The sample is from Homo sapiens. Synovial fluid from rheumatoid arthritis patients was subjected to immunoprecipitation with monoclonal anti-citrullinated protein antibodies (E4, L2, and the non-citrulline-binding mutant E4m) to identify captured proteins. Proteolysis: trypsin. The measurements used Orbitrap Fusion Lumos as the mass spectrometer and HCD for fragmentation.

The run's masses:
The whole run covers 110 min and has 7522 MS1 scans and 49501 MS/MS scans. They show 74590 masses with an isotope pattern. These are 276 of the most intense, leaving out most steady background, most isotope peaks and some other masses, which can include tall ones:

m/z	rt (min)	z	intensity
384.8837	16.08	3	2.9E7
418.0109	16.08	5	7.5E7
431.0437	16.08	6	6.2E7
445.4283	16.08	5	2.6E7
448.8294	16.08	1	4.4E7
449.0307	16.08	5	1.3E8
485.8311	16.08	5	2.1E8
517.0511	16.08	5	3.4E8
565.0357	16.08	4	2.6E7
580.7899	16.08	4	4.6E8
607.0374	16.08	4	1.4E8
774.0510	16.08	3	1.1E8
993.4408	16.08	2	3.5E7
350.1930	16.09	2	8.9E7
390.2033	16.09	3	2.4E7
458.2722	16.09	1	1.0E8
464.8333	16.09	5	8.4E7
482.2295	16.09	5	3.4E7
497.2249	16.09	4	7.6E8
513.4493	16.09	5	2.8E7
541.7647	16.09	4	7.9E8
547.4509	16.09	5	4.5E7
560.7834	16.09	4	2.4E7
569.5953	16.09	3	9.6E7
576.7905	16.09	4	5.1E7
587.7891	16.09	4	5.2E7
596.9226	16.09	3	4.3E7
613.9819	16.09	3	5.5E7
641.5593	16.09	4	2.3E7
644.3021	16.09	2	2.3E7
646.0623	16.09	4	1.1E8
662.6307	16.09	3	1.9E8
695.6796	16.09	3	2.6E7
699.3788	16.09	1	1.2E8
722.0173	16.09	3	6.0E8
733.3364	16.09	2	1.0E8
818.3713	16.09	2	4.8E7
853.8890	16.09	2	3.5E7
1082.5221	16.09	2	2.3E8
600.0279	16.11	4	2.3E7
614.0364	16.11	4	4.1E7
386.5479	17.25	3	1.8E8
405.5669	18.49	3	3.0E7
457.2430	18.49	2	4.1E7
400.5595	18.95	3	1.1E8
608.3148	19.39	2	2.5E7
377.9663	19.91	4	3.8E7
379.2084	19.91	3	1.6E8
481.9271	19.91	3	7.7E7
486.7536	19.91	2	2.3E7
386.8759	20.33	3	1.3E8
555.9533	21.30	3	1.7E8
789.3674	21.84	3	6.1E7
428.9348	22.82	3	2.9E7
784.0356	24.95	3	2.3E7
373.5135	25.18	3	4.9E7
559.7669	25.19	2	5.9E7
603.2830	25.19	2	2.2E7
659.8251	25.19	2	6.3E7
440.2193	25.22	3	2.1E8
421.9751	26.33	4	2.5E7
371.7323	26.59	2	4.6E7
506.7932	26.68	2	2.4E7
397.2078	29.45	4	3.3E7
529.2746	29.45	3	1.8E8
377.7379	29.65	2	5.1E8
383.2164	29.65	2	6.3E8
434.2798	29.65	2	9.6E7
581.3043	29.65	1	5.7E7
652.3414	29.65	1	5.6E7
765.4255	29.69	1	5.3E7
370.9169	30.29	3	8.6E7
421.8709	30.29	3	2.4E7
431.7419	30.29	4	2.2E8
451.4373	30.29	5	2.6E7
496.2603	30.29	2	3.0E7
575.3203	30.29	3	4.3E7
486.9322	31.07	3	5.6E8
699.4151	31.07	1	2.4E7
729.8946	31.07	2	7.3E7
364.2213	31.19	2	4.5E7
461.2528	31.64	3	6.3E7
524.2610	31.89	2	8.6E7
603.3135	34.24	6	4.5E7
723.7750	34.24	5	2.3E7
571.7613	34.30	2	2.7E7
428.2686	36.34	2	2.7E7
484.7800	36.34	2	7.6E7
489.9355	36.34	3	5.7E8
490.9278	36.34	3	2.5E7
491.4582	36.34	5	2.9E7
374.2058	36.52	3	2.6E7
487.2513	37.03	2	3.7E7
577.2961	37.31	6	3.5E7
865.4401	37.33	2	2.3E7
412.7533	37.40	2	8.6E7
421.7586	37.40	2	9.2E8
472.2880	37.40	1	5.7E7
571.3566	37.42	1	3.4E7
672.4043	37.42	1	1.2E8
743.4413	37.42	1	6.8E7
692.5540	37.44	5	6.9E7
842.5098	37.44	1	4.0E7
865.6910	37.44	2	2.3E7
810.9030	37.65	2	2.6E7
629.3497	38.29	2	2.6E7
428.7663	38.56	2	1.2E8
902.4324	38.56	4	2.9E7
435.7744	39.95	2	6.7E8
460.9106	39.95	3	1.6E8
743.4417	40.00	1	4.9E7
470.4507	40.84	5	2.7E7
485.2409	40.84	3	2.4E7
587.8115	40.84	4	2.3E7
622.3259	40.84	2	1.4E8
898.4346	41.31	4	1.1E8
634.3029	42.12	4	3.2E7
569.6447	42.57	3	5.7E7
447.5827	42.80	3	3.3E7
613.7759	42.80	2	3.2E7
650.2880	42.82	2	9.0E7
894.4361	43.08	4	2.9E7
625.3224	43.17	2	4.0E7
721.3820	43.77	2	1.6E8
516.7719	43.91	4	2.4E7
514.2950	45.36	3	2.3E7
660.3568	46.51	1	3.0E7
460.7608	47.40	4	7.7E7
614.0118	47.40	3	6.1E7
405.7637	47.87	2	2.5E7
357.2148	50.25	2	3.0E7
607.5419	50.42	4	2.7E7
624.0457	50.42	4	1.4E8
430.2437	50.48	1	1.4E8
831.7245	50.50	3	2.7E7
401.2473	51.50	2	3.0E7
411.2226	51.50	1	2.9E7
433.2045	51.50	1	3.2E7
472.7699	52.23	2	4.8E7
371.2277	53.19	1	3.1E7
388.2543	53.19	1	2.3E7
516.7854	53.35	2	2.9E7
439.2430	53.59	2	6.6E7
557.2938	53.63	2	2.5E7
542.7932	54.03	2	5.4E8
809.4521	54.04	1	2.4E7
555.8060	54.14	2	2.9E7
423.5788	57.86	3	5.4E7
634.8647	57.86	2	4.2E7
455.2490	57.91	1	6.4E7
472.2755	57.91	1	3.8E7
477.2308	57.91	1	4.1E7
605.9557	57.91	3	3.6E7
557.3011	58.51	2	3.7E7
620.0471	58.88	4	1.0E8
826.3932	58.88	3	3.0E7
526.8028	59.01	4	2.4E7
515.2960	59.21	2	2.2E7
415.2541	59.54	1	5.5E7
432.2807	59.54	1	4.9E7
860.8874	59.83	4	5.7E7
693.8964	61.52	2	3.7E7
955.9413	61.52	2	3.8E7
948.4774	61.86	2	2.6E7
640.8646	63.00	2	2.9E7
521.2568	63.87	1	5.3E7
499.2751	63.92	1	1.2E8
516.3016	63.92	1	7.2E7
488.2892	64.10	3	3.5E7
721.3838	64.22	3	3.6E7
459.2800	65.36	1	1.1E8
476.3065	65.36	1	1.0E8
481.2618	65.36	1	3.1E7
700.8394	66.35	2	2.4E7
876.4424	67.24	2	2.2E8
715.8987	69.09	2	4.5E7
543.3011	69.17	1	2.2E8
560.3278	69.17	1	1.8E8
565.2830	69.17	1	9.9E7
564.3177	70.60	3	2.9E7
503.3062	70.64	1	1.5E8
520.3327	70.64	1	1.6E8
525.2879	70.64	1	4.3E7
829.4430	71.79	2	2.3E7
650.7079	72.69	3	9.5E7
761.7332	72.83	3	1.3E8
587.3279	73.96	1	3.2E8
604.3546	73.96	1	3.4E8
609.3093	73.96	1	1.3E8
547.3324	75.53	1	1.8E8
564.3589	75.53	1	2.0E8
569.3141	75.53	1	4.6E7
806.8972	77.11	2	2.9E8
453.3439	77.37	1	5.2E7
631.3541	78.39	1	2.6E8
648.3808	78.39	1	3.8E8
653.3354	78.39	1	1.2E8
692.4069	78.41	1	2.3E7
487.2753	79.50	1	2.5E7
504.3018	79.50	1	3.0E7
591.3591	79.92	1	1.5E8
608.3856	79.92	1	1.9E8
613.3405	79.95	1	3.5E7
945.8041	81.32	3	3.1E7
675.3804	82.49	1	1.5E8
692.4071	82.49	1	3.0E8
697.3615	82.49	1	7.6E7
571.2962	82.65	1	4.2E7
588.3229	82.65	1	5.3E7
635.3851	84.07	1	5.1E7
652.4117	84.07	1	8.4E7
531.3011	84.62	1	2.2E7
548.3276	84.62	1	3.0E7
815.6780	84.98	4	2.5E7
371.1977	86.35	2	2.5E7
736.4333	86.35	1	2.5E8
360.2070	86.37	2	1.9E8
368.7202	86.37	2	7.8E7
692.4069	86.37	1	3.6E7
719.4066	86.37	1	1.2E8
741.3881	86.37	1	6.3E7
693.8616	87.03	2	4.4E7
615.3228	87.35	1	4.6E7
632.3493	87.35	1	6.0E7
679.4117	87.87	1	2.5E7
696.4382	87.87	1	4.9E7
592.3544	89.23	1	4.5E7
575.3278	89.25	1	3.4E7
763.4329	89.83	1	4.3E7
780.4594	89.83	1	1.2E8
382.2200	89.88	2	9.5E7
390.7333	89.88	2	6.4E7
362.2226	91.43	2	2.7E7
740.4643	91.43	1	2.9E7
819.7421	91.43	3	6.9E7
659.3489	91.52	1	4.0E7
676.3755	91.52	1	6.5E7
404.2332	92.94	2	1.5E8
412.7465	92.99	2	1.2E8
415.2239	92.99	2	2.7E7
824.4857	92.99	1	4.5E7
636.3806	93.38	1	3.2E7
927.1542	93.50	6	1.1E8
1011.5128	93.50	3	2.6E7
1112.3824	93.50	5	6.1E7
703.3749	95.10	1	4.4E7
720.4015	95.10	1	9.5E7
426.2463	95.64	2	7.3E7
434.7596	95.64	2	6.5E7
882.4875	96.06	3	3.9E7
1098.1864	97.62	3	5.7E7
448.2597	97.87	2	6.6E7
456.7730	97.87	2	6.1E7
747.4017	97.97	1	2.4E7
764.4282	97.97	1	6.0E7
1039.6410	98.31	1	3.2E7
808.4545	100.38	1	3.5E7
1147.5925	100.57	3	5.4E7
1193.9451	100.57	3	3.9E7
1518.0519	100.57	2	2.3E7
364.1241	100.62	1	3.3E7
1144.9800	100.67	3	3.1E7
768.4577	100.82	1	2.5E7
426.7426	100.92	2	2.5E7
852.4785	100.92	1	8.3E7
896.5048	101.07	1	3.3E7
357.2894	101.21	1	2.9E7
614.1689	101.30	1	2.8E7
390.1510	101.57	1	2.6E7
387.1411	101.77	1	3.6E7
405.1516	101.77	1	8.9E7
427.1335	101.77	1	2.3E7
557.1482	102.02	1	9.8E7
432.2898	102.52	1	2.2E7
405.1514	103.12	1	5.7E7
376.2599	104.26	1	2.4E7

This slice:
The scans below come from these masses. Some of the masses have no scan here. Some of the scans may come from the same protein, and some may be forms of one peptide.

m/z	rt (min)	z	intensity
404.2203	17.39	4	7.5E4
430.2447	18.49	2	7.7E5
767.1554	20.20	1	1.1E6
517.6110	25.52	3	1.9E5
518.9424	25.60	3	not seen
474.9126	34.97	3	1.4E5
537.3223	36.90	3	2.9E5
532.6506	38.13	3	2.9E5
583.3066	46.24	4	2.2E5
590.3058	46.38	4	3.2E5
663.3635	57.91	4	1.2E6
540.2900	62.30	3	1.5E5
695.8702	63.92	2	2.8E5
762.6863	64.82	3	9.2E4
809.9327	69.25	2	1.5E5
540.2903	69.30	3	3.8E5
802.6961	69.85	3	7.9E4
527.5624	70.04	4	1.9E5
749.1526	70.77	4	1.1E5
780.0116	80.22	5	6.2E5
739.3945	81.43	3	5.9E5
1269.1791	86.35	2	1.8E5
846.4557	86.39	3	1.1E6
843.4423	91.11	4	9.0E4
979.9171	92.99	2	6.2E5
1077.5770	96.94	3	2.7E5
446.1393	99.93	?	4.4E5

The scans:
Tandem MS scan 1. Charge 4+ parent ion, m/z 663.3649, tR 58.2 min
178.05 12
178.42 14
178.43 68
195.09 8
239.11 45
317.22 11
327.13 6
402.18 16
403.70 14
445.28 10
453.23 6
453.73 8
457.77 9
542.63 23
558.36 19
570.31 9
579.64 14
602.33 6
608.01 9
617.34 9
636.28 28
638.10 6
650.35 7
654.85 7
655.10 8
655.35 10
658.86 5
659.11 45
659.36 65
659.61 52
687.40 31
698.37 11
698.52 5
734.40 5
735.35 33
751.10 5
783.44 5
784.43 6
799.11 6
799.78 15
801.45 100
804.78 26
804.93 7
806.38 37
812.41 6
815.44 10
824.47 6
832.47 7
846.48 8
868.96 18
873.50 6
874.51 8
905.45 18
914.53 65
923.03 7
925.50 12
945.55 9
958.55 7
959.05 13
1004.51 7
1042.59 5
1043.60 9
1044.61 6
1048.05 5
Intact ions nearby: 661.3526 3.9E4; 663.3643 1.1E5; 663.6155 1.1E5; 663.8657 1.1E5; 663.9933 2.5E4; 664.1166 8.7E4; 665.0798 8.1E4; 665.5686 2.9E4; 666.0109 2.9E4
Top candidate: THYYAVAVVKKGGSFQLNELQGLK
Confidence: high
From: Lactotransferrin (LTF, P02788)
Fragment matches: y7+ at 801.45 | precursor-NH3++++ isotope at 659.36 | y8+ at 914.53 | precursor-NH3++++ 2nd isotope at 659.61 | b2+ at 239.11 | precursor-NH3++++ at 659.11 | b7+ at 806.38 | b6+ at 735.35 | y6+ at 687.40 | b5+ at 636.28 | y22+++ at 804.78 | y5+ at 558.36 | b8+ at 905.45 | b16++ at 868.96 | b3+ at 402.18 | b16+++ at 579.64 | b7++ at 403.70 | y18++ isotope at 959.05 | b17++ at 925.50 | y3+ at 317.22 | b19+++ at 698.37 | b18+++ at 655.35 | y4+ at 445.28 | y8++ at 457.77 | y20++ at 1043.60 | b17+++ at 617.34 | b15++ at 804.93 | b9+ at 1004.51 | y18++ at 958.55 | y17++ at 923.03 | y16++ at 873.50 | b8++ at 453.23 | y23++++ at 638.10 | y7-NH3+ at 784.43 | internal YY at 327.13 | y9+ at 1042.59 | precursor-H2O++++ at 658.86

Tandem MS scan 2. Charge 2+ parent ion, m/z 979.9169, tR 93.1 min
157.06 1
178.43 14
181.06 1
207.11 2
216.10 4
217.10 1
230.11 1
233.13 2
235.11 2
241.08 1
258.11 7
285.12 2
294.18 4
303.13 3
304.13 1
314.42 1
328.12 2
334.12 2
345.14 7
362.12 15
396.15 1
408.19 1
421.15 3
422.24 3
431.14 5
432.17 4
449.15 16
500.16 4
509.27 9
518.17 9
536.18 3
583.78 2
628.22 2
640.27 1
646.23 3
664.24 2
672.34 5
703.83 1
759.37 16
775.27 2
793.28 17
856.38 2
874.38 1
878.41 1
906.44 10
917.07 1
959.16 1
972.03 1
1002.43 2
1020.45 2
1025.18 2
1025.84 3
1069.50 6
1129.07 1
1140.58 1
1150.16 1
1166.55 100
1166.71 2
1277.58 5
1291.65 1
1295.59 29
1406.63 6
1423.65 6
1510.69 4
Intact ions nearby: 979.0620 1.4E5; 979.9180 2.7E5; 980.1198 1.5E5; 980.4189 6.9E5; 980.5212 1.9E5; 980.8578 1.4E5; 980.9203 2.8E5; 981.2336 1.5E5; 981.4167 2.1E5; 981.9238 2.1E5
Top candidate: C(pyrocam)AFSSQEPYFSYSGAFK
Confidence: medium
From: Lactotransferrin (LTF, P02788), if the peptide is right
Fragment matches: y10+ at 1166.55 | y11+ at 1295.59 | b7+ at 793.28 | y7+ at 759.37 | b4+ at 449.15 | b3+ at 362.12 | y8+ at 906.44 | y5+ at 509.27 | b5-H2O+ at 518.17 | internal SQE at 345.14 | internal QE at 258.11 | y12+ at 1423.65 | y9+ at 1069.50 | y12-NH3+ at 1406.63 | y6+ at 672.34 | b4-H2O+ at 431.14 | y11-H2O+ at 1277.58 | y2+ at 294.18 | y13+ at 1510.69 | internal SQ at 216.10 | internal SSQE at 432.17 | internal SSQ at 303.13 | y4+ at 422.24 | b6-H2O+ at 646.23 | a4+ at 421.15 | b5+ at 536.18 | b7-H2O+ at 775.27 | internal FS at 235.11 | internal FS-CO at 207.11 | internal SSQ-H2O at 285.12 | b6+ at 664.24 | a3+ at 334.12 | y10++ at 583.78 | internal QE-CO at 230.11 | internal FS-H2O at 217.10 | internal PYF at 408.19

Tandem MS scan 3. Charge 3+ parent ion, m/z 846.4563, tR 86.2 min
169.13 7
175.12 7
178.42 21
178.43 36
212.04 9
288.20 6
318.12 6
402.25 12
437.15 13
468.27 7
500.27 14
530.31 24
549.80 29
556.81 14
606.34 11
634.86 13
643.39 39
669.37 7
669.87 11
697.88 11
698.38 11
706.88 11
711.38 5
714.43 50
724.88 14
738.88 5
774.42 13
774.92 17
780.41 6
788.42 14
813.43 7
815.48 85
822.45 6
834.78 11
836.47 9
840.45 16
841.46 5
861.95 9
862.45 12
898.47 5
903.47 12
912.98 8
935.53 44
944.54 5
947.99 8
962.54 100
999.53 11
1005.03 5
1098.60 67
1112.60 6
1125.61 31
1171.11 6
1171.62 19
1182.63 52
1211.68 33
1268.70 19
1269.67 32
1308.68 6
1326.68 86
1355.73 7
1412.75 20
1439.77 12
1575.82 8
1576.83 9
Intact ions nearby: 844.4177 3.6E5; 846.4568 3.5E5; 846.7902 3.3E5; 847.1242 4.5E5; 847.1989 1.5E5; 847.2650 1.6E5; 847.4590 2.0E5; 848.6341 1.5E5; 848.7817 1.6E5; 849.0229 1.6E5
Top candidate: VPPRIDSGLYLGSGYFTAIQNLR
Confidence: high
From: Lactotransferrin (LTF, P02788)
Fragment matches: y8+ at 962.54 | y12+ at 1326.68 | y7+ at 815.48 | b10+ at 1098.60 | y10+ at 1182.63 | y6+ at 714.43 | b9+ at 935.53 | y5+ at 643.39 | b11+ at 1211.68 | y9+ at 1125.61 | b10++ at 549.80 | y4+ at 530.31 | b14+ at 1412.75 | b12+ at 1268.70 | precursor-H2O+++ at 840.45 | b15++ at 788.42 | b12++ at 634.86 | y13+ at 1439.77 | y3+ at 402.25 | b16++ isotope at 862.45 | b17-H2O++ at 903.47 | b14-H2O++ isotope at 698.38 | b11++ at 606.34 | b14-H2O++ at 697.88 | b14++ at 706.88 | b15+ isotope at 1576.83 | b16++ at 861.95 | b15+ at 1575.82 | b18++ at 947.99 | b13+ at 1355.73 | y1+ at 175.12 | a2+ at 169.13 | b9++ at 468.27 | y22+++ at 813.43 | b13-H2O++ at 669.37 | y21++ at 1171.11 | y12-H2O+ at 1308.68 | b8+ at 822.45 | y2+ at 288.20 | y8-H2O+ at 944.54 | y13-H2O++ at 711.38

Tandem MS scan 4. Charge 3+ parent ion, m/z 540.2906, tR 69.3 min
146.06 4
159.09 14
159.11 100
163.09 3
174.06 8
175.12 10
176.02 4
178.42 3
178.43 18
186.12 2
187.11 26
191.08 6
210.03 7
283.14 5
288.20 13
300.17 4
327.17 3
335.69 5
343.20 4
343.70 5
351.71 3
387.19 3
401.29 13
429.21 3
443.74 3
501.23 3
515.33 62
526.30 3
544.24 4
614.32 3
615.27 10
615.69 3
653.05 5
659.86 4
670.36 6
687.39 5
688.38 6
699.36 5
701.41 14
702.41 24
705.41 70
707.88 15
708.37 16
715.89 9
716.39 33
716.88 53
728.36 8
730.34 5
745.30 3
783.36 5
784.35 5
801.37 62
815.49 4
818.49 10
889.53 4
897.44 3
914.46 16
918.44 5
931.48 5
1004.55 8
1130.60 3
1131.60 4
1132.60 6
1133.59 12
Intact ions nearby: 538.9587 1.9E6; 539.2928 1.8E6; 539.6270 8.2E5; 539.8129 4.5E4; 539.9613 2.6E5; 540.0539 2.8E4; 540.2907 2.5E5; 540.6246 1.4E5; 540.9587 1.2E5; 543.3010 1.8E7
Top candidate: SVNGKEDAIW(kyn)NLLR
Confidence: fairly high
From: Lactotransferrin (LTF, P02788)
Fragment matches: a2+ at 159.11 | y5+ at 705.41 | y4+ at 515.33 | b8+ at 801.37 | y12++ at 716.88 | b2+ at 187.11 | b9+ at 914.46 | y12-NH3++ at 708.37 | y12-H2O++ at 707.88 | immonium W at 159.09 | y3+ at 401.29 | y2+ at 288.20 | y9+ at 1133.59 | y1+ at 175.12 | y6+ at 818.49 | y8+ at 1004.55 | y5-NH3+ at 688.38 | b3-H2O+ at 283.14 | b8-H2O+ at 783.36 | b7+ at 730.34 | b8-NH3+ at 784.35 | y7+ at 889.53 | y11++ at 659.86 | internal NGK at 300.17 | internal NGKE at 429.21 | b9-NH3+ at 897.44 | internal GK at 186.12

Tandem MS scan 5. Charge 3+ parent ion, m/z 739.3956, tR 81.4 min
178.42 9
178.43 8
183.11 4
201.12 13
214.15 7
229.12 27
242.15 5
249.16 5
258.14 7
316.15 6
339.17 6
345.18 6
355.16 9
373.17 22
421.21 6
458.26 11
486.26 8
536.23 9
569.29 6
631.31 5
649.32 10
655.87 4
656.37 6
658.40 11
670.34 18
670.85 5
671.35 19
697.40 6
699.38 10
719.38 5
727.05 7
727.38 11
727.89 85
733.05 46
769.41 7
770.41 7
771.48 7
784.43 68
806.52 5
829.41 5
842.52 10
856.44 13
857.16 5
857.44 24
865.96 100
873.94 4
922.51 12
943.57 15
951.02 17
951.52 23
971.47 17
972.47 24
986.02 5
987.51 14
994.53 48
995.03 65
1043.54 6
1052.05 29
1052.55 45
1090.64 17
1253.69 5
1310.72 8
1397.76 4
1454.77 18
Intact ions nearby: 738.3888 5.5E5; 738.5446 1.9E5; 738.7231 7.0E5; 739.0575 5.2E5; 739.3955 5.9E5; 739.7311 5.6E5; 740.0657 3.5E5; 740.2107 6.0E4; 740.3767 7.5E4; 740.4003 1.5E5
Top candidate: IDSGLYLGSGYFTAIQNLRK
Confidence: high
From: Lactotransferrin (LTF, P02788)
Fragment matches: y15++ at 865.96 | y13++ at 727.89 | y14++ at 784.43 | y18++ isotope at 995.03 | y18++ at 994.53 | y19++ isotope at 1052.55 | y19++ at 1052.05 | b2+ at 229.12 | y15-NH3++ at 857.44 | y17++ isotope at 951.52 | b4+ at 373.17 | y13+ at 1454.77 | y9+ at 1090.64 | y17++ at 951.02 | y8+ at 943.57 | a2+ at 201.12 | y16++ at 922.51 | a5+ at 458.26 | y5+ at 658.40 | y7+ at 842.52 | y12++ at 699.38 | b6+ at 649.32 | b4-H2O+ at 355.16 | b5+ at 486.26 | y11+ at 1310.72 | internal IQ-CO at 214.15 | internal SGL at 258.14 | y6+ at 771.48 | a4+ at 345.18 | internal SGLY at 421.21 | b3+ at 316.15 | y19-NH3++ at 1043.54 | y11++ isotope at 656.37 | y10+ at 1253.69 | internal IQ at 242.15 | y18-NH3++ at 986.02 | y13-NH3++ at 719.38 | b6-H2O+ at 631.31 | y11++ at 655.87 | y12+ at 1397.76

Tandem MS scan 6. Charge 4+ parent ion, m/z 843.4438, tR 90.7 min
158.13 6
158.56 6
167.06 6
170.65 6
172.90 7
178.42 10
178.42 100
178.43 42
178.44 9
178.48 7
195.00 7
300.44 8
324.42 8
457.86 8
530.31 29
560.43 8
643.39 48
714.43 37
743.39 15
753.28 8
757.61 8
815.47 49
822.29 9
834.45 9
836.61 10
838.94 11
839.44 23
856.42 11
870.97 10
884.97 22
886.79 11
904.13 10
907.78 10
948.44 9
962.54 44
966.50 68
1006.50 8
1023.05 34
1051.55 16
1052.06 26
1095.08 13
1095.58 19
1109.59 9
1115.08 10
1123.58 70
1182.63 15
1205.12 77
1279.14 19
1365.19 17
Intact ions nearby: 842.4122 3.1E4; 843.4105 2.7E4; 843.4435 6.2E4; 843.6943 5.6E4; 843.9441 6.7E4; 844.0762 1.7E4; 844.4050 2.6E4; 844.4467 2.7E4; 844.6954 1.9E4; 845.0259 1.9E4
Relative to scan 3, this peptide measures about 833.40 Da heavier. Shared peaks include that scan's y4+, y5+, y6+, y7+, y8+ and y10+. Shifted by that mass, divided by the ion's charge: that scan's b9++ to 884.97 (b17++ here), b10++ to 966.50 (b18++ here), b11++ to 1023.05 (b19++ here), b12++ to 1051.55 (b20++ here), b14++ to 1123.58 (b22++ here).
Top candidate: DSAIGFSRVPPRIDSGLYLGSGYFTAIQNLR
Confidence: fairly high
From: Lactotransferrin (LTF, P02788)
Fragment matches: b23++ at 1205.12 | b22++ at 1123.58 | b18++ at 966.50 | y7+ at 815.47 | y5+ at 643.39 | y8+ at 962.54 | y6+ at 714.43 | b19++ at 1023.05 | y4+ at 530.31 | b17++ at 884.97 | b21++ isotope at 1095.58 | b20++ at 1051.55 | y10+ at 1182.63 | b21++ at 1095.08 | precursor-H2O++++ at 838.94 | b22-NH3++ at 1115.08

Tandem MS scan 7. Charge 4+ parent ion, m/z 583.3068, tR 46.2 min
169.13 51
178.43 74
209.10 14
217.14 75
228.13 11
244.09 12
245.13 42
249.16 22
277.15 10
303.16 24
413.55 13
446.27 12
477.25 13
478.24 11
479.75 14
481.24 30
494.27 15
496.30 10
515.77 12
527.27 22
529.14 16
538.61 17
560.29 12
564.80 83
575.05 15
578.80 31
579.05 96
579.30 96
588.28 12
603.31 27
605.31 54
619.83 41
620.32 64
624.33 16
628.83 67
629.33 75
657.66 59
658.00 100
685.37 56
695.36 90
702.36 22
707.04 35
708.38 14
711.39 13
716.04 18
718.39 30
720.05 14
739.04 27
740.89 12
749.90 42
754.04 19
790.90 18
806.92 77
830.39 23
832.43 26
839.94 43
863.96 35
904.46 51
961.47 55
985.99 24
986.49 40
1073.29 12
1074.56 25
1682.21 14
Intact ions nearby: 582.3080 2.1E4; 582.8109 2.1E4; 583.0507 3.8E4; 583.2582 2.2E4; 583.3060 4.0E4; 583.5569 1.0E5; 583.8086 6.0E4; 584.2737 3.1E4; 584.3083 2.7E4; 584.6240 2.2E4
Top candidate: KGGSFQLNELQGLKSC(cam)HTGLR
Confidence: high
From: Lactotransferrin (LTF, P02788)
Fragment matches: precursor-NH3++++ isotope at 579.30 | precursor-NH3++++ at 579.05 | y10++ at 564.80 | y14++ at 806.92 | y11++ isotope at 629.33 | y11++ at 628.83 | y11-NH3++ at 620.32 | y12++ at 685.37 | b9+ at 961.47 | b6+ at 605.31 | y13++ at 749.90 | y11-H2O++ at 619.83 | precursor-H2O++++ at 578.80 | b7+ at 718.39 | b9++ at 481.24 | b8+ at 832.43 | b10+ at 1074.56 | b6++ at 303.16 | y7+ at 830.39 | y8++ at 479.75 | b5+ at 477.25 | y13-H2O++ at 740.89 | y4+ at 446.27 | internal NE at 244.09 | b6-NH3+ at 588.28 | internal LN at 228.13

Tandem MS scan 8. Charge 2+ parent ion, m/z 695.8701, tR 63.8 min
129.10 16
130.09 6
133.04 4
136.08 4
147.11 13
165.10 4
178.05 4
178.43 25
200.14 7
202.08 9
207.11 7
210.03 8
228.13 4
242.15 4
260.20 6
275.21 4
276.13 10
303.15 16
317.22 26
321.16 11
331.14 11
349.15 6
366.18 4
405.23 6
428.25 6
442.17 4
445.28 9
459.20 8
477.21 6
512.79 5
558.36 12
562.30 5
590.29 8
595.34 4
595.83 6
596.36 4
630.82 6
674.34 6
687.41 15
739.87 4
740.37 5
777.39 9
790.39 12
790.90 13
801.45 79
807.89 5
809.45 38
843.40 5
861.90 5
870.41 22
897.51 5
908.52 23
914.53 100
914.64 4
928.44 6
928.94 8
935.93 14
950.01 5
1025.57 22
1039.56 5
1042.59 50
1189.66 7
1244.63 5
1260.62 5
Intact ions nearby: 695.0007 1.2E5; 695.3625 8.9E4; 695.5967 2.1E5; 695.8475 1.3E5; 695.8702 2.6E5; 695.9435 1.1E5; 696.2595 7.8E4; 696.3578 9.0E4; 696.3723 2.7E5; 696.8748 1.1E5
Against scan 1, the neutral mass is about 1259.70 Da lighter. Recurring here: scan 1's y3+, y4+, y5+, y6+, y7+, y8+ and y9+.
Top candidate: GGSFQLNELQGLK
Confidence: high
From: Lactotransferrin (LTF, P02788)
Fragment matches: y8+ at 914.53 | y7+ at 801.45 | y9+ at 1042.59 | y3+ at 317.22 | y9-NH3+ at 1025.57 | y1-H2O+ at 129.10 | y6+ at 687.41 | y1+ at 147.11 | y5+ at 558.36 | b4-H2O+ at 331.14 | a4+ at 321.16 | internal FQ at 276.13 | b3+ at 202.08 | y4+ at 445.28 | b6+ at 590.29 | b5-H2O+ at 459.20 | internal LN-CO at 200.14 | y10+ at 1189.66 | b5+ at 477.21 | y4-NH3+ at 428.25 | y2+ at 260.20 | y1-NH3+ at 130.09 | b4+ at 349.15 | y10++ isotope at 595.83 | y8-NH3+ at 897.51 | a6+ at 562.30 | b12+ at 1244.63 | y9-H2O++ at 512.79 | internal LN at 228.13 | y10++ at 595.34 | internal QL at 242.15

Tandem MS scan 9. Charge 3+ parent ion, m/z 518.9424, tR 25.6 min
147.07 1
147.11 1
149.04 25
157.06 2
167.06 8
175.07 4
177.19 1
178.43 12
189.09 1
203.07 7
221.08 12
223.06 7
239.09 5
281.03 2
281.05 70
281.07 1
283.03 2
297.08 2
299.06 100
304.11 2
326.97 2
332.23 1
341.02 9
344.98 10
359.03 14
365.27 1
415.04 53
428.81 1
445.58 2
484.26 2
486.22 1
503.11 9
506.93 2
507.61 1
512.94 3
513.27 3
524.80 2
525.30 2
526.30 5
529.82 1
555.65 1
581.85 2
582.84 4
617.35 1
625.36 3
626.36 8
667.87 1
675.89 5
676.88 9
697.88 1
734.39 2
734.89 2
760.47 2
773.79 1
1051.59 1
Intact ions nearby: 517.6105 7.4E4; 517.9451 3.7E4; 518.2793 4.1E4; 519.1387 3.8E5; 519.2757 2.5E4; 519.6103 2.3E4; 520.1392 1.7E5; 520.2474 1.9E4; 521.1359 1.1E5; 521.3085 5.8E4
Top candidate: SDTSLTW(kyn)NSVKGKK
Confidence: low
From: Lactotransferrin (LTF, P02788), if the peptide is right
Fragment matches: y12++ at 676.88 | y11++ at 626.36 | b2+ at 203.07 | y9++ at 526.30 | a2+ at 175.07 | y10++ at 582.84 | precursor-NH3+++ at 513.27 | precursor-H2O+++ at 512.94 | y13++ isotope at 734.89 | y13++ at 734.39 | y7+ at 760.47 | b3+ at 304.11 | y11-H2O++ at 617.35 | y1+ at 147.11 | b5-H2O+ at 486.22 | y9+ at 1051.59 | y3+ at 332.23 | y12-H2O++ at 667.87

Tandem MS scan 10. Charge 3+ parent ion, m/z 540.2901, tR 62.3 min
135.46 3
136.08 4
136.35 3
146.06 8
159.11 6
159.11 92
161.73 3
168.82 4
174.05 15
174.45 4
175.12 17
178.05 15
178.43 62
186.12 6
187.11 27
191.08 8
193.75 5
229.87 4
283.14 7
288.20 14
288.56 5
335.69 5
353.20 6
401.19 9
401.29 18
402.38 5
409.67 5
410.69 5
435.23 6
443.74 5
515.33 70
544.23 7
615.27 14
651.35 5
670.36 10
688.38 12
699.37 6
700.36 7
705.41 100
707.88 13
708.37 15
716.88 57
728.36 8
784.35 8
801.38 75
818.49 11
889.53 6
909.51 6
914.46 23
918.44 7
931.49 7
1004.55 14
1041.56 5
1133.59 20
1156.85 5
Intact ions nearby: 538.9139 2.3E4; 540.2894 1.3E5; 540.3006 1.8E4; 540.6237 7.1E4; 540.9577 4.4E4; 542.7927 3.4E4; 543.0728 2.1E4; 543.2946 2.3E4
The same precursor as scan 4, but 7 min earlier. The peaks in common include scan 4's y3+, y4+, y5+, y6+, y7+, y8+, y9+ and y12++.
Top candidate: SVNGKEDAIW(kyn)NLLR
Confidence: fairly high
From: Lactotransferrin (LTF, P02788)
Fragment matches: y5+ at 705.41 | a2+ at 159.11 | b8+ at 801.38 | y4+ at 515.33 | y12++ at 716.88 | b2+ at 187.11 | b9+ at 914.46 | y9+ at 1133.59 | y3+ at 401.29 | y1+ at 175.12 | y12-NH3++ at 708.37 | y8+ at 1004.55 | y2+ at 288.20 | y12-H2O++ at 707.88 | y5-NH3+ at 688.38 | y6+ at 818.49 | b8++ at 401.19 | b8-NH3+ at 784.35 | b3-H2O+ at 283.14 | internal GK at 186.12 | y7+ at 889.53 | y5++ at 353.20 | y11-NH3++ at 651.35

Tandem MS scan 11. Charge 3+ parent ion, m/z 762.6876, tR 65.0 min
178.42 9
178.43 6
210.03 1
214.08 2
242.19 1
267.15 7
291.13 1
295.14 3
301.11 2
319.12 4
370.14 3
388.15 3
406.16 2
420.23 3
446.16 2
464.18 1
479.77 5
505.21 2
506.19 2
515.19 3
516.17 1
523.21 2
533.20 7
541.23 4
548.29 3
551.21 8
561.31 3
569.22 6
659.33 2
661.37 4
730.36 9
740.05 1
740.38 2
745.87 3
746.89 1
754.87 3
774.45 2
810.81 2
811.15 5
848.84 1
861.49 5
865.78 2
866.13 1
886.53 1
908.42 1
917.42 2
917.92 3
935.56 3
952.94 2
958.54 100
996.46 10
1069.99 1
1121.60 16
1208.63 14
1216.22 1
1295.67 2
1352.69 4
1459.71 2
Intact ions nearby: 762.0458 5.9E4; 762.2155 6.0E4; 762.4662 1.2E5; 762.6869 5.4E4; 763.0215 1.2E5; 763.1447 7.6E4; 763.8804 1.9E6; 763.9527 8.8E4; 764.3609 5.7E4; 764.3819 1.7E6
Top candidate: FFSAS(fo)C(cam)VPGADKGQFPNLC(cam)R
Confidence: low
From: Lactotransferrin (LTF, P02788), if the peptide is right
Fragment matches: y18++ at 996.46 | y13++ at 730.36 | a2+ at 267.15 | y16++ isotope at 917.92 | b2+ at 295.14 | y16++ at 917.42 | y13+ at 1459.71 | y17++ at 952.94 | y5+ at 659.33 | y19++ at 1069.99 | y16-H2O++ at 908.42

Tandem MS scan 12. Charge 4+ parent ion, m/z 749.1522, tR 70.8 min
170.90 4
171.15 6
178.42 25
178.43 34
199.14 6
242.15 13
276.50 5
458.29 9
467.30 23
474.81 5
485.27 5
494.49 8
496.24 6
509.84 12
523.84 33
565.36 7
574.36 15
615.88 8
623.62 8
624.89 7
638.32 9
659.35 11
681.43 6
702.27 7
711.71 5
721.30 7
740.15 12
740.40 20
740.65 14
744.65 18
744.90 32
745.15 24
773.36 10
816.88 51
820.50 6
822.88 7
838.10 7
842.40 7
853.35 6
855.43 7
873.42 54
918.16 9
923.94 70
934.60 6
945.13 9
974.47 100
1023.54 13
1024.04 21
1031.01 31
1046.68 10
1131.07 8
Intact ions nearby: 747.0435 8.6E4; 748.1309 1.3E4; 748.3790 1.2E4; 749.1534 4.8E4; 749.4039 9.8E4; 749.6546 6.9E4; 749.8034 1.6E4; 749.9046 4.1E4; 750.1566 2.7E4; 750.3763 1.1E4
Top candidate: LQLKHLSLLTTLSNRVC(cam)SQYAAYGEK
Confidence: fairly high
From: Vitamin D-binding protein (GC, P02774)
Fragment matches: y17++ at 974.47 | y16++ at 923.94 | y15++ at 873.42 | y14++ at 816.88 | b9++ at 523.84 | precursor-NH3++++ at 744.90 | y18++ at 1031.01 | precursor-NH3++++ isotope at 745.15 | b8++ at 467.30 | precursor-H2O++++ at 744.65 | b10++ at 574.36 | b2+ at 242.15 | b9+ at 1046.68 | y13++ at 773.36 | y6+ at 638.32 | b8-H2O++ at 458.29 | y24+++ at 918.16 | b11-H2O++ at 615.88 | y20++ at 1131.07 | b11++ at 624.89 | b10-H2O++ at 565.36 | y4+ at 496.24 | b12++ at 681.43 | b7+ at 820.50

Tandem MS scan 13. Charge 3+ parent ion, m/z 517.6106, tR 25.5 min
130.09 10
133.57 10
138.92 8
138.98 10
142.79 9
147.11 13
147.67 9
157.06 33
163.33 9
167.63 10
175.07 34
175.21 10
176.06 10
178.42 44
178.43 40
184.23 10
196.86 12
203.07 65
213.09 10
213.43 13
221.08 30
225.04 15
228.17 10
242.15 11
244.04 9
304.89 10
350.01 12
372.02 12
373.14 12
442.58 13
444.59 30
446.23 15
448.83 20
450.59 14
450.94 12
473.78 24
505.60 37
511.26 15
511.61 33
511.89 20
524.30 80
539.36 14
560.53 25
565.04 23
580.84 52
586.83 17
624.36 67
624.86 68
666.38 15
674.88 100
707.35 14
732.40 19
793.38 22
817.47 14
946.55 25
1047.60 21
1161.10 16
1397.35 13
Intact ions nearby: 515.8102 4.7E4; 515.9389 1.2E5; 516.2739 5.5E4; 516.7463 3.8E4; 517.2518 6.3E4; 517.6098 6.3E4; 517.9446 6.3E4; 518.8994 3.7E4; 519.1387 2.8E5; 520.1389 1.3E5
Top candidate: SDTSLTWNSVKGKK
Confidence: high
From: Lactotransferrin (LTF, P02788)
Fragment matches: y12++ at 674.88 | y9++ at 524.30 | y11++ isotope at 624.86 | y11++ at 624.36 | b2+ at 203.07 | y10++ at 580.84 | a2+ at 175.07 | precursor-H2O+++ at 511.61 | y8+ at 946.55 | y8++ at 473.78 | y9+ at 1047.60 | y13++ at 732.40 | y1+ at 147.11 | b4-H2O+ at 373.14 | internal VK at 228.17 | y1-NH3+ at 130.09

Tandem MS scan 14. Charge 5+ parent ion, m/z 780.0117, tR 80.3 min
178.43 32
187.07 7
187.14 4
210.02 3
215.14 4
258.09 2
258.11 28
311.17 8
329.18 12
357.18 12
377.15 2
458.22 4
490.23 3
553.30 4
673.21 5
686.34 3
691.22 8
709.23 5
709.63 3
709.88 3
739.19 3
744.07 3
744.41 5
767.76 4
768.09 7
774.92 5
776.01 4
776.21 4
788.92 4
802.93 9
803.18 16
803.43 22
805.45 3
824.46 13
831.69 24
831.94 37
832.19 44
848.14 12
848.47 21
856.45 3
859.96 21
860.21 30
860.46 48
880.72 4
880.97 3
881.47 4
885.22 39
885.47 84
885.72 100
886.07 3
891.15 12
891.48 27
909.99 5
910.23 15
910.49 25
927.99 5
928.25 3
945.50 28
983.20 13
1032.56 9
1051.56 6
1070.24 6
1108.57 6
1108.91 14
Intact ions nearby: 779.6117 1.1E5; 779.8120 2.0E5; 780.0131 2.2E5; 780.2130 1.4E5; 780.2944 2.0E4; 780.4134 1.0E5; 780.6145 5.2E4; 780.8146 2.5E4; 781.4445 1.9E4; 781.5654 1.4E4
Top candidate: ADAVTLDGGFIYEAGLAPYKLRPVAAEVYGTERQPR picked at isotope +2
Confidence: fairly high
From: Lactotransferrin (LTF, P02788)
Fragment matches: y25+++ at 945.50 | b3+ at 258.11 | y24+++ isotope at 891.48 | y23+++ isotope at 848.47 | y30+++ isotope at 1108.91 | y22+++ at 824.46 | y26+++ at 983.20 | y23+++ at 848.14 | y24+++ at 891.15 | b4+ at 357.18 | a4+ at 329.18 | y20+++ isotope at 768.09 | b2+ at 187.07 | y30+++ at 1108.57 | y29+++ at 1070.24 | y19+++ isotope at 744.41 | b5+ at 458.22 | y20+++ at 767.76 | precursor-NH3^5 at 776.21 | precursor-H2O^5 at 776.01 | y9++ at 553.30 | y15-NH3++ at 856.45 | y19+++ at 744.07 | y21+++ at 805.45 | b7+ at 686.34

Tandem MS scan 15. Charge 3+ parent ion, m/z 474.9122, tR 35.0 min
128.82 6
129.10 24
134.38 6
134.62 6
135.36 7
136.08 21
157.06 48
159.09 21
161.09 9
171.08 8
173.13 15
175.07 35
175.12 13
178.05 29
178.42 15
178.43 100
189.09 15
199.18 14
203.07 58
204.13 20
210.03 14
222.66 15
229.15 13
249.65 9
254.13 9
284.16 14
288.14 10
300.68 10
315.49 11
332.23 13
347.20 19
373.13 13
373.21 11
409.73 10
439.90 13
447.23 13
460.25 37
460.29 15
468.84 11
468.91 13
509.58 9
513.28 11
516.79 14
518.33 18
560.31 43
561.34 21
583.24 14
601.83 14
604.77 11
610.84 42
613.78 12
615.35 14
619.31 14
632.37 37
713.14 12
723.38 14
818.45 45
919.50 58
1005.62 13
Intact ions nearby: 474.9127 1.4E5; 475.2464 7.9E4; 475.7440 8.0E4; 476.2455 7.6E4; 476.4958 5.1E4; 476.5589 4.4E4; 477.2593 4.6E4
Relative to scan 13, this peptide measures about 128.10 Da lighter. Recurring here: scan 13's b2+. Shifted by that mass, divided by the ion's charge: scan 13's y8+ to 818.45 (y7+ here), y8++ to 409.73 (y7++ here), y9+ to 919.50 (y8+ here), y9++ to 460.25 (y8++ here), y10++ to 516.79 (y9++ here).
Top candidate: SDTSLTWNSVKGK
Confidence: high
From: Lactotransferrin (LTF, P02788)
Fragment matches: y8+ at 919.50 | b2+ at 203.07 | y7+ at 818.45 | y10++ at 560.31 | y11++ at 610.84 | y6+ at 632.37 | y8++ at 460.25 | a2+ at 175.07 | y1-H2O+ at 129.10 | immonium W at 159.09 | y2+ at 204.13 | y5+ at 518.33 | internal TS at 189.09 | y9++ at 516.79 | y6-NH3+ at 615.35 | y11-H2O++ at 601.83 | b4-H2O+ at 373.13 | precursor-H2O+++ at 468.91 | y3+ at 332.23 | internal TW at 288.14 | y7++ at 409.73 | internal TS-CO at 161.09 | internal TS-H2O at 171.08

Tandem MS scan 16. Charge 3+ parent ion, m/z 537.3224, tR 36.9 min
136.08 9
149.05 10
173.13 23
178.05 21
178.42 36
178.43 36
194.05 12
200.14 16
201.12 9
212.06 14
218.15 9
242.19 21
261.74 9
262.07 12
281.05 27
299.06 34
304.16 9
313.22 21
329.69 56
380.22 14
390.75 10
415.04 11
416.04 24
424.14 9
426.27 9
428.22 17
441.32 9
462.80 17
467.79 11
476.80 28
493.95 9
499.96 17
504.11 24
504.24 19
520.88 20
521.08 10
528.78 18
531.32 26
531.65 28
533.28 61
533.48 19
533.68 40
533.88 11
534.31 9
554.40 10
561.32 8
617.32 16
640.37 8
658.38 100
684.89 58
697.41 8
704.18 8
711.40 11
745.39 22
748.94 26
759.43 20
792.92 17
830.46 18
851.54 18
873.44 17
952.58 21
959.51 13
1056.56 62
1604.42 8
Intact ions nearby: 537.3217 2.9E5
Top candidate: none found

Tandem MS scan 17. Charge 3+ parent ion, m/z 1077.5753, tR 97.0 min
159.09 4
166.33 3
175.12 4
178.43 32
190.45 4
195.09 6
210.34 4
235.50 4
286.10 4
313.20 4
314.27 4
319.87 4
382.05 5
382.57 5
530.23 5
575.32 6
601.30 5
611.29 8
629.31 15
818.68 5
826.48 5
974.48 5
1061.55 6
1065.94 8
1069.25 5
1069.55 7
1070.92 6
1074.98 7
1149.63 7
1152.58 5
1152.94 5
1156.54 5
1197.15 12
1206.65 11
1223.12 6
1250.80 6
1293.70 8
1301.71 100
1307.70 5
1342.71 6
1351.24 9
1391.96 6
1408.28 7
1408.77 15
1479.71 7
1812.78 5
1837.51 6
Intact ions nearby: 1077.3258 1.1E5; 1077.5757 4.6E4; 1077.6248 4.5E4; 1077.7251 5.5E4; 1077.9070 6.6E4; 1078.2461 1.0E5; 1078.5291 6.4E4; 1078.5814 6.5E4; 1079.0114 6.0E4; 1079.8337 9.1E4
Top candidate: TAGWNVPIGTLRPFLNWTGPPEPIEAAVAR
Confidence: fairly high
From: Lactotransferrin (LTF, P02788)
Fragment matches: y24++ at 1301.71 | y26++ isotope at 1408.77 | b6+ at 629.31 | y12+ at 1206.65 | y25++ at 1351.24 | b6-H2O+ at 611.29 | y11+ at 1149.63 | y26++ at 1408.28 | y11++ at 575.32 | y13+ at 1307.70 | y8+ at 826.48 | b5+ at 530.23 | immonium W at 159.09 | y1+ at 175.12

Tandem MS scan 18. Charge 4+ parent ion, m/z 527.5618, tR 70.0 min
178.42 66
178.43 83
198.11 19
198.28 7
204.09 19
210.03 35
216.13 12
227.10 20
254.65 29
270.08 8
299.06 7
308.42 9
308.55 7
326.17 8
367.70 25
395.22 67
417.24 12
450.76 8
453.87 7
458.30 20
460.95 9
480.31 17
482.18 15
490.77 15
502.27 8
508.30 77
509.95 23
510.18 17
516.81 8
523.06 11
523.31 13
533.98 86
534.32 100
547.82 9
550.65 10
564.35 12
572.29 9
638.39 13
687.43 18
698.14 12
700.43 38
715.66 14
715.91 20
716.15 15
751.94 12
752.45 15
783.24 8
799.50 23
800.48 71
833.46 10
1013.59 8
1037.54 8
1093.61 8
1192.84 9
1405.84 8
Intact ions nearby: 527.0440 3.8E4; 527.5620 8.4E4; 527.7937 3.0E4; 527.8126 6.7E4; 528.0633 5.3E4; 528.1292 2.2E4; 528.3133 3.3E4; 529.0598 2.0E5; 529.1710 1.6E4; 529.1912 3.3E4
Top candidate: RTHLPEVFLSKVLEPTLK
Confidence: high
From: Vitamin D-binding protein (GC, P02774)
Fragment matches: y14+++ isotope at 534.32 | y14+++ at 533.98 | b4+ at 508.30 | y14++ at 800.48 | b3+ at 395.22 | y6+ at 700.43 | b4++ at 254.65 | b6++ at 367.70 | y7+ at 799.50 | y4+ at 458.30 | internal PE at 227.10 | b3++ at 198.11 | y12++ at 687.43 | a4+ at 480.31 | b13-NH3++ at 752.45 | b8++ at 490.77 | precursor-NH3++++ at 523.31 | y10++ at 564.35 | b7++ at 417.24 | y13++ at 751.94 | internal SK at 216.13 | precursor-H2O++++ at 523.06 | b14+++ at 550.65 | b7+ at 833.46 | b9+ at 1093.61 | internal PEV at 326.17

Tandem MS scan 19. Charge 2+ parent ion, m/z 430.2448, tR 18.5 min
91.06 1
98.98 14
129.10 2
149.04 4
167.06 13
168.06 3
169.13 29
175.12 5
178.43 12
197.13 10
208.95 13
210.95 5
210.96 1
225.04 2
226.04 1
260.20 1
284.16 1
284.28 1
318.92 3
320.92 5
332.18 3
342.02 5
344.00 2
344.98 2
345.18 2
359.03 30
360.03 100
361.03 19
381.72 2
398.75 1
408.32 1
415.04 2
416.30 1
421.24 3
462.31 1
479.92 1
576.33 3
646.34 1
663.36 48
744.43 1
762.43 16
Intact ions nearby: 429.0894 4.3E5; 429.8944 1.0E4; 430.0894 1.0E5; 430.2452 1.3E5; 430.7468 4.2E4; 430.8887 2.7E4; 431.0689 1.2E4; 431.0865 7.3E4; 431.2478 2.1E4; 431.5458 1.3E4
Top candidate: PVSC(cam)IKR
Confidence: high
From: Lactotransferrin (LTF, P02788)
Fragment matches: y5+ at 663.36 | a2+ at 169.13 | y6+ at 762.43 | b2+ at 197.13 | y1+ at 175.12 | y5++ at 332.18 | precursor-H2O++ at 421.24 | y4+ at 576.33 | y6++ at 381.72 | y3+ at 416.30 | y5-NH3+ at 646.34 | b3+ at 284.16

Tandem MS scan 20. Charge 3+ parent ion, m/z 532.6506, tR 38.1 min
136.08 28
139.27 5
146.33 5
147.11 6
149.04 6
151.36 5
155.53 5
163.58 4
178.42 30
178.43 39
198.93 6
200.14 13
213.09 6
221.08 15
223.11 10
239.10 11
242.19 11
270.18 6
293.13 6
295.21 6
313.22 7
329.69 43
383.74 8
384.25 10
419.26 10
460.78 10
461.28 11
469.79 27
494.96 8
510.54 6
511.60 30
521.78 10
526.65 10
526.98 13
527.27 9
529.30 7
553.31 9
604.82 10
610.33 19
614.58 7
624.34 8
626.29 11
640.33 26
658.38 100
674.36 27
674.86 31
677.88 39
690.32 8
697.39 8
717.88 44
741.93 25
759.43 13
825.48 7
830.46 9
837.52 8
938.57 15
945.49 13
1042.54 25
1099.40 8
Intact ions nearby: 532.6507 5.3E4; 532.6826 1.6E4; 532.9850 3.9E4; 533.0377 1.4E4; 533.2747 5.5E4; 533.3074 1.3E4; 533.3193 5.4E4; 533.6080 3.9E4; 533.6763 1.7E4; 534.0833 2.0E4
Top candidate: LKAKLPDATPTELAK
Confidence: high
From: Vitamin D-binding protein (GC, P02774)
Fragment matches: y6+ at 658.38 | y6++ at 329.69 | y13++ at 677.88 | b9++ at 469.79 | y14++ at 741.93 | y10+ at 1042.54 | b9+ at 938.57 | precursor-NH3+++ at 526.98 | y9+ at 945.49 | y7+ at 759.43 | y2-H2O+ at 200.14 | b2+ at 242.19 | b9-H2O++ isotope at 461.28 | y10++ at 521.78 | b9-H2O++ at 460.78 | b8++ at 419.26 | precursor-H2O+++ at 526.65 | y8+ at 830.46 | y14+++ at 494.96 | b7++ at 383.74 | b8+ at 837.52 | b3+ at 313.22 | y1+ at 147.11 | b3-H2O+ at 295.21 | internal PD at 213.09

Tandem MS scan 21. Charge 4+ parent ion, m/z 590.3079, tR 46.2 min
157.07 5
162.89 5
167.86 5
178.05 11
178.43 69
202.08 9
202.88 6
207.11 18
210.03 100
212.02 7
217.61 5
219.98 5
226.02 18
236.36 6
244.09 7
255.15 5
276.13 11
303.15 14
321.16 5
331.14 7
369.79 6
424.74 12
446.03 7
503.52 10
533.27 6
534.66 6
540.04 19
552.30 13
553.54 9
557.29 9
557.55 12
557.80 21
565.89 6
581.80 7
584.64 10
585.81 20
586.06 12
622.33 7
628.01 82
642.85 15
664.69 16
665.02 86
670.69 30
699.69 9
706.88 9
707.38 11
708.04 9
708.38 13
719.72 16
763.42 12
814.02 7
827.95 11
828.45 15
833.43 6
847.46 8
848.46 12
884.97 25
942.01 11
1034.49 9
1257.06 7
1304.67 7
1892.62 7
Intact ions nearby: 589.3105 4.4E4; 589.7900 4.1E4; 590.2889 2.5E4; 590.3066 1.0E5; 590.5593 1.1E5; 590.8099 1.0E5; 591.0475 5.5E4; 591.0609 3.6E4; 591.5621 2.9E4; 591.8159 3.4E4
Top candidate: GGSFQLNELQGLKSC(cam)HTGLRR
Confidence: fairly high
From: Lactotransferrin (LTF, P02788)
Fragment matches: y16+++ at 628.01 | y17+++ at 670.69 | y15++ at 884.97 | y9++ at 557.80 | precursor-H2O++++ at 585.81 | y18++++ at 540.04 | y18+++ at 719.72 | y14++ isotope at 828.45 | y11++ at 642.85 | y14+++ at 552.30 | precursor-NH3++++ at 586.06 | y13++ at 763.42 | y12++ isotope at 707.38 | y14++ at 827.95 | b3+ at 202.08 | y12++ at 706.88 | b4-H2O+ at 331.14

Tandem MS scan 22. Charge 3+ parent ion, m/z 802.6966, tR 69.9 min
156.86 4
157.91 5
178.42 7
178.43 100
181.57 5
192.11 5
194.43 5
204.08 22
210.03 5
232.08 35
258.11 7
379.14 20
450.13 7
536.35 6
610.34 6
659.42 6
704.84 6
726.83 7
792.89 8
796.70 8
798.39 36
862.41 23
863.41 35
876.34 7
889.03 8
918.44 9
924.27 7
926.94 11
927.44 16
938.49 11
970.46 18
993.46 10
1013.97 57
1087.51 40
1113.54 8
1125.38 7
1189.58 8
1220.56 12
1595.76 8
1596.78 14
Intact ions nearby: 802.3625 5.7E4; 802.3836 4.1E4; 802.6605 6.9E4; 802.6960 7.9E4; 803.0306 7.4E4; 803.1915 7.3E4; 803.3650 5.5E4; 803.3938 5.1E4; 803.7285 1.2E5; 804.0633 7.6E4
Top candidate: C(cam)AFSSQEPYFSYSGAFKC(cam)LR picked at isotope +1
Confidence: fairly high
From: Lactotransferrin (LTF, P02788)
Fragment matches: y17++ at 1013.97 | y18++ at 1087.51 | y13++ at 798.39 | b2+ at 232.08 | a2+ at 204.08 | b3+ at 379.14 | y16++ at 970.46 | y15++ isotope at 927.44 | y15++ at 926.94 | y8+ at 938.49 | y13+ at 1595.76 | internal QE at 258.11

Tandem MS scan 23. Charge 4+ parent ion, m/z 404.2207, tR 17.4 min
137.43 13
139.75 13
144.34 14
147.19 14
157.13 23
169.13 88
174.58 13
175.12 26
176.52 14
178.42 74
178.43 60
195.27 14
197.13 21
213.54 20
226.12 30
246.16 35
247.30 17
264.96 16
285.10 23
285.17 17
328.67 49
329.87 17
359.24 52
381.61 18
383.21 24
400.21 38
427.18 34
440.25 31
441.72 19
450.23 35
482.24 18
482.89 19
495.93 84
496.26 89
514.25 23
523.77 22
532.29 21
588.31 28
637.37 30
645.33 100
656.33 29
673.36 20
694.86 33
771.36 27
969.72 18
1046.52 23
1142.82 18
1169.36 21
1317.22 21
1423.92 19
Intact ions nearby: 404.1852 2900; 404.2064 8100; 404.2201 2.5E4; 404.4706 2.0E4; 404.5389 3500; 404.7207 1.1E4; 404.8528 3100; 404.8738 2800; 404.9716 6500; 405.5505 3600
Top candidate: KPVDKFKDC(cam)HLAR
Confidence: high
From: Lactotransferrin (LTF, P02788)
Fragment matches: y10++ at 645.33 | y12+++ isotope at 496.26 | y12+++ at 495.93 | y3+ at 359.24 | y5++ at 328.67 | y7++ at 450.23 | y2+ at 246.16 | y11++ at 694.86 | b4+ at 440.25 | y5+ at 656.33 | y6+ at 771.36 | y1+ at 175.12 | y8+ at 1046.52 | y8++ at 523.77 | y7-NH3++ at 441.72

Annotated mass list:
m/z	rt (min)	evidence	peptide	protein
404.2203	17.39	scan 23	KPVDKFKDC(cam)HLAR	LTF
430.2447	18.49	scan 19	PVSC(cam)IKR	LTF
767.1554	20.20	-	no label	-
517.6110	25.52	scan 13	SDTSLTWNSVKGKK	LTF
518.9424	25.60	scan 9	SDTSLTW(kyn)NSVKGKK (only a guess)	LTF, if the peptide is right
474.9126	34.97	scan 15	SDTSLTWNSVKGK	LTF
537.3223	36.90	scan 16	no label	-
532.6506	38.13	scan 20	LKAKLPDATPTELAK	GC
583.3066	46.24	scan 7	KGGSFQLNELQGLKSC(cam)HTGLR	LTF
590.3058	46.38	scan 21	GGSFQLNELQGLKSC(cam)HTGLRR	LTF
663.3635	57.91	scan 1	THYYAVAVVKKGGSFQLNELQGLK	LTF
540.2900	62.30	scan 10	SVNGKEDAIW(kyn)NLLR	LTF
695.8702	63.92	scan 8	GGSFQLNELQGLK	LTF
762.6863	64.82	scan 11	FFSAS(fo)C(cam)VPGADKGQFPNLC(cam)R (only a guess)	LTF, if the peptide is right
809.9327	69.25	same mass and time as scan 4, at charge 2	SVNGKEDAIW(kyn)NLLR	LTF
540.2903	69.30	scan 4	SVNGKEDAIW(kyn)NLLR	LTF
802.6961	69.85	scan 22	C(cam)AFSSQEPYFSYSGAFKC(cam)LR picked at isotope +1	LTF
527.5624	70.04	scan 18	RTHLPEVFLSKVLEPTLK	GC
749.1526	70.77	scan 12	LQLKHLSLLTTLSNRVC(cam)SQYAAYGEK	GC
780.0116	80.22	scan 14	ADAVTLDGGFIYEAGLAPYKLRPVAAEVYGTERQPR picked at isotope +2	LTF
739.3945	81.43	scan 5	IDSGLYLGSGYFTAIQNLRK	LTF
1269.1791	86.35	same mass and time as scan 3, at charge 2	VPPRIDSGLYLGSGYFTAIQNLR	LTF
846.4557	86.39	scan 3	VPPRIDSGLYLGSGYFTAIQNLR	LTF
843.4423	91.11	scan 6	DSAIGFSRVPPRIDSGLYLGSGYFTAIQNLR	LTF
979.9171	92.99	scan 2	C(pyrocam)AFSSQEPYFSYSGAFK (uncertain)	LTF, if the peptide is right
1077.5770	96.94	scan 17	TAGWNVPIGTLRPFLNWTGPPEPIEAAVAR	LTF
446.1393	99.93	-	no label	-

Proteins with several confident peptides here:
- Scans 1, 3, 4, 5, 6, 7, 8, 10, 13, 14, 15, 17, 19, 21, 22 and 23: 15 peptides of Lactotransferrin (LTF, P02788). These scans cover residues 52-58, 73-170, 200-219, 256-268, 278-291, 321-352 and 463-476 of its 710 residues. Scans 2, 9 and 11 may belong here too.
- Scans 12, 18 and 20: 3 peptides of Vitamin D-binding protein (GC, P02774). These scans cover residues 204-229, 353-370 and 426-440 of its 474 residues.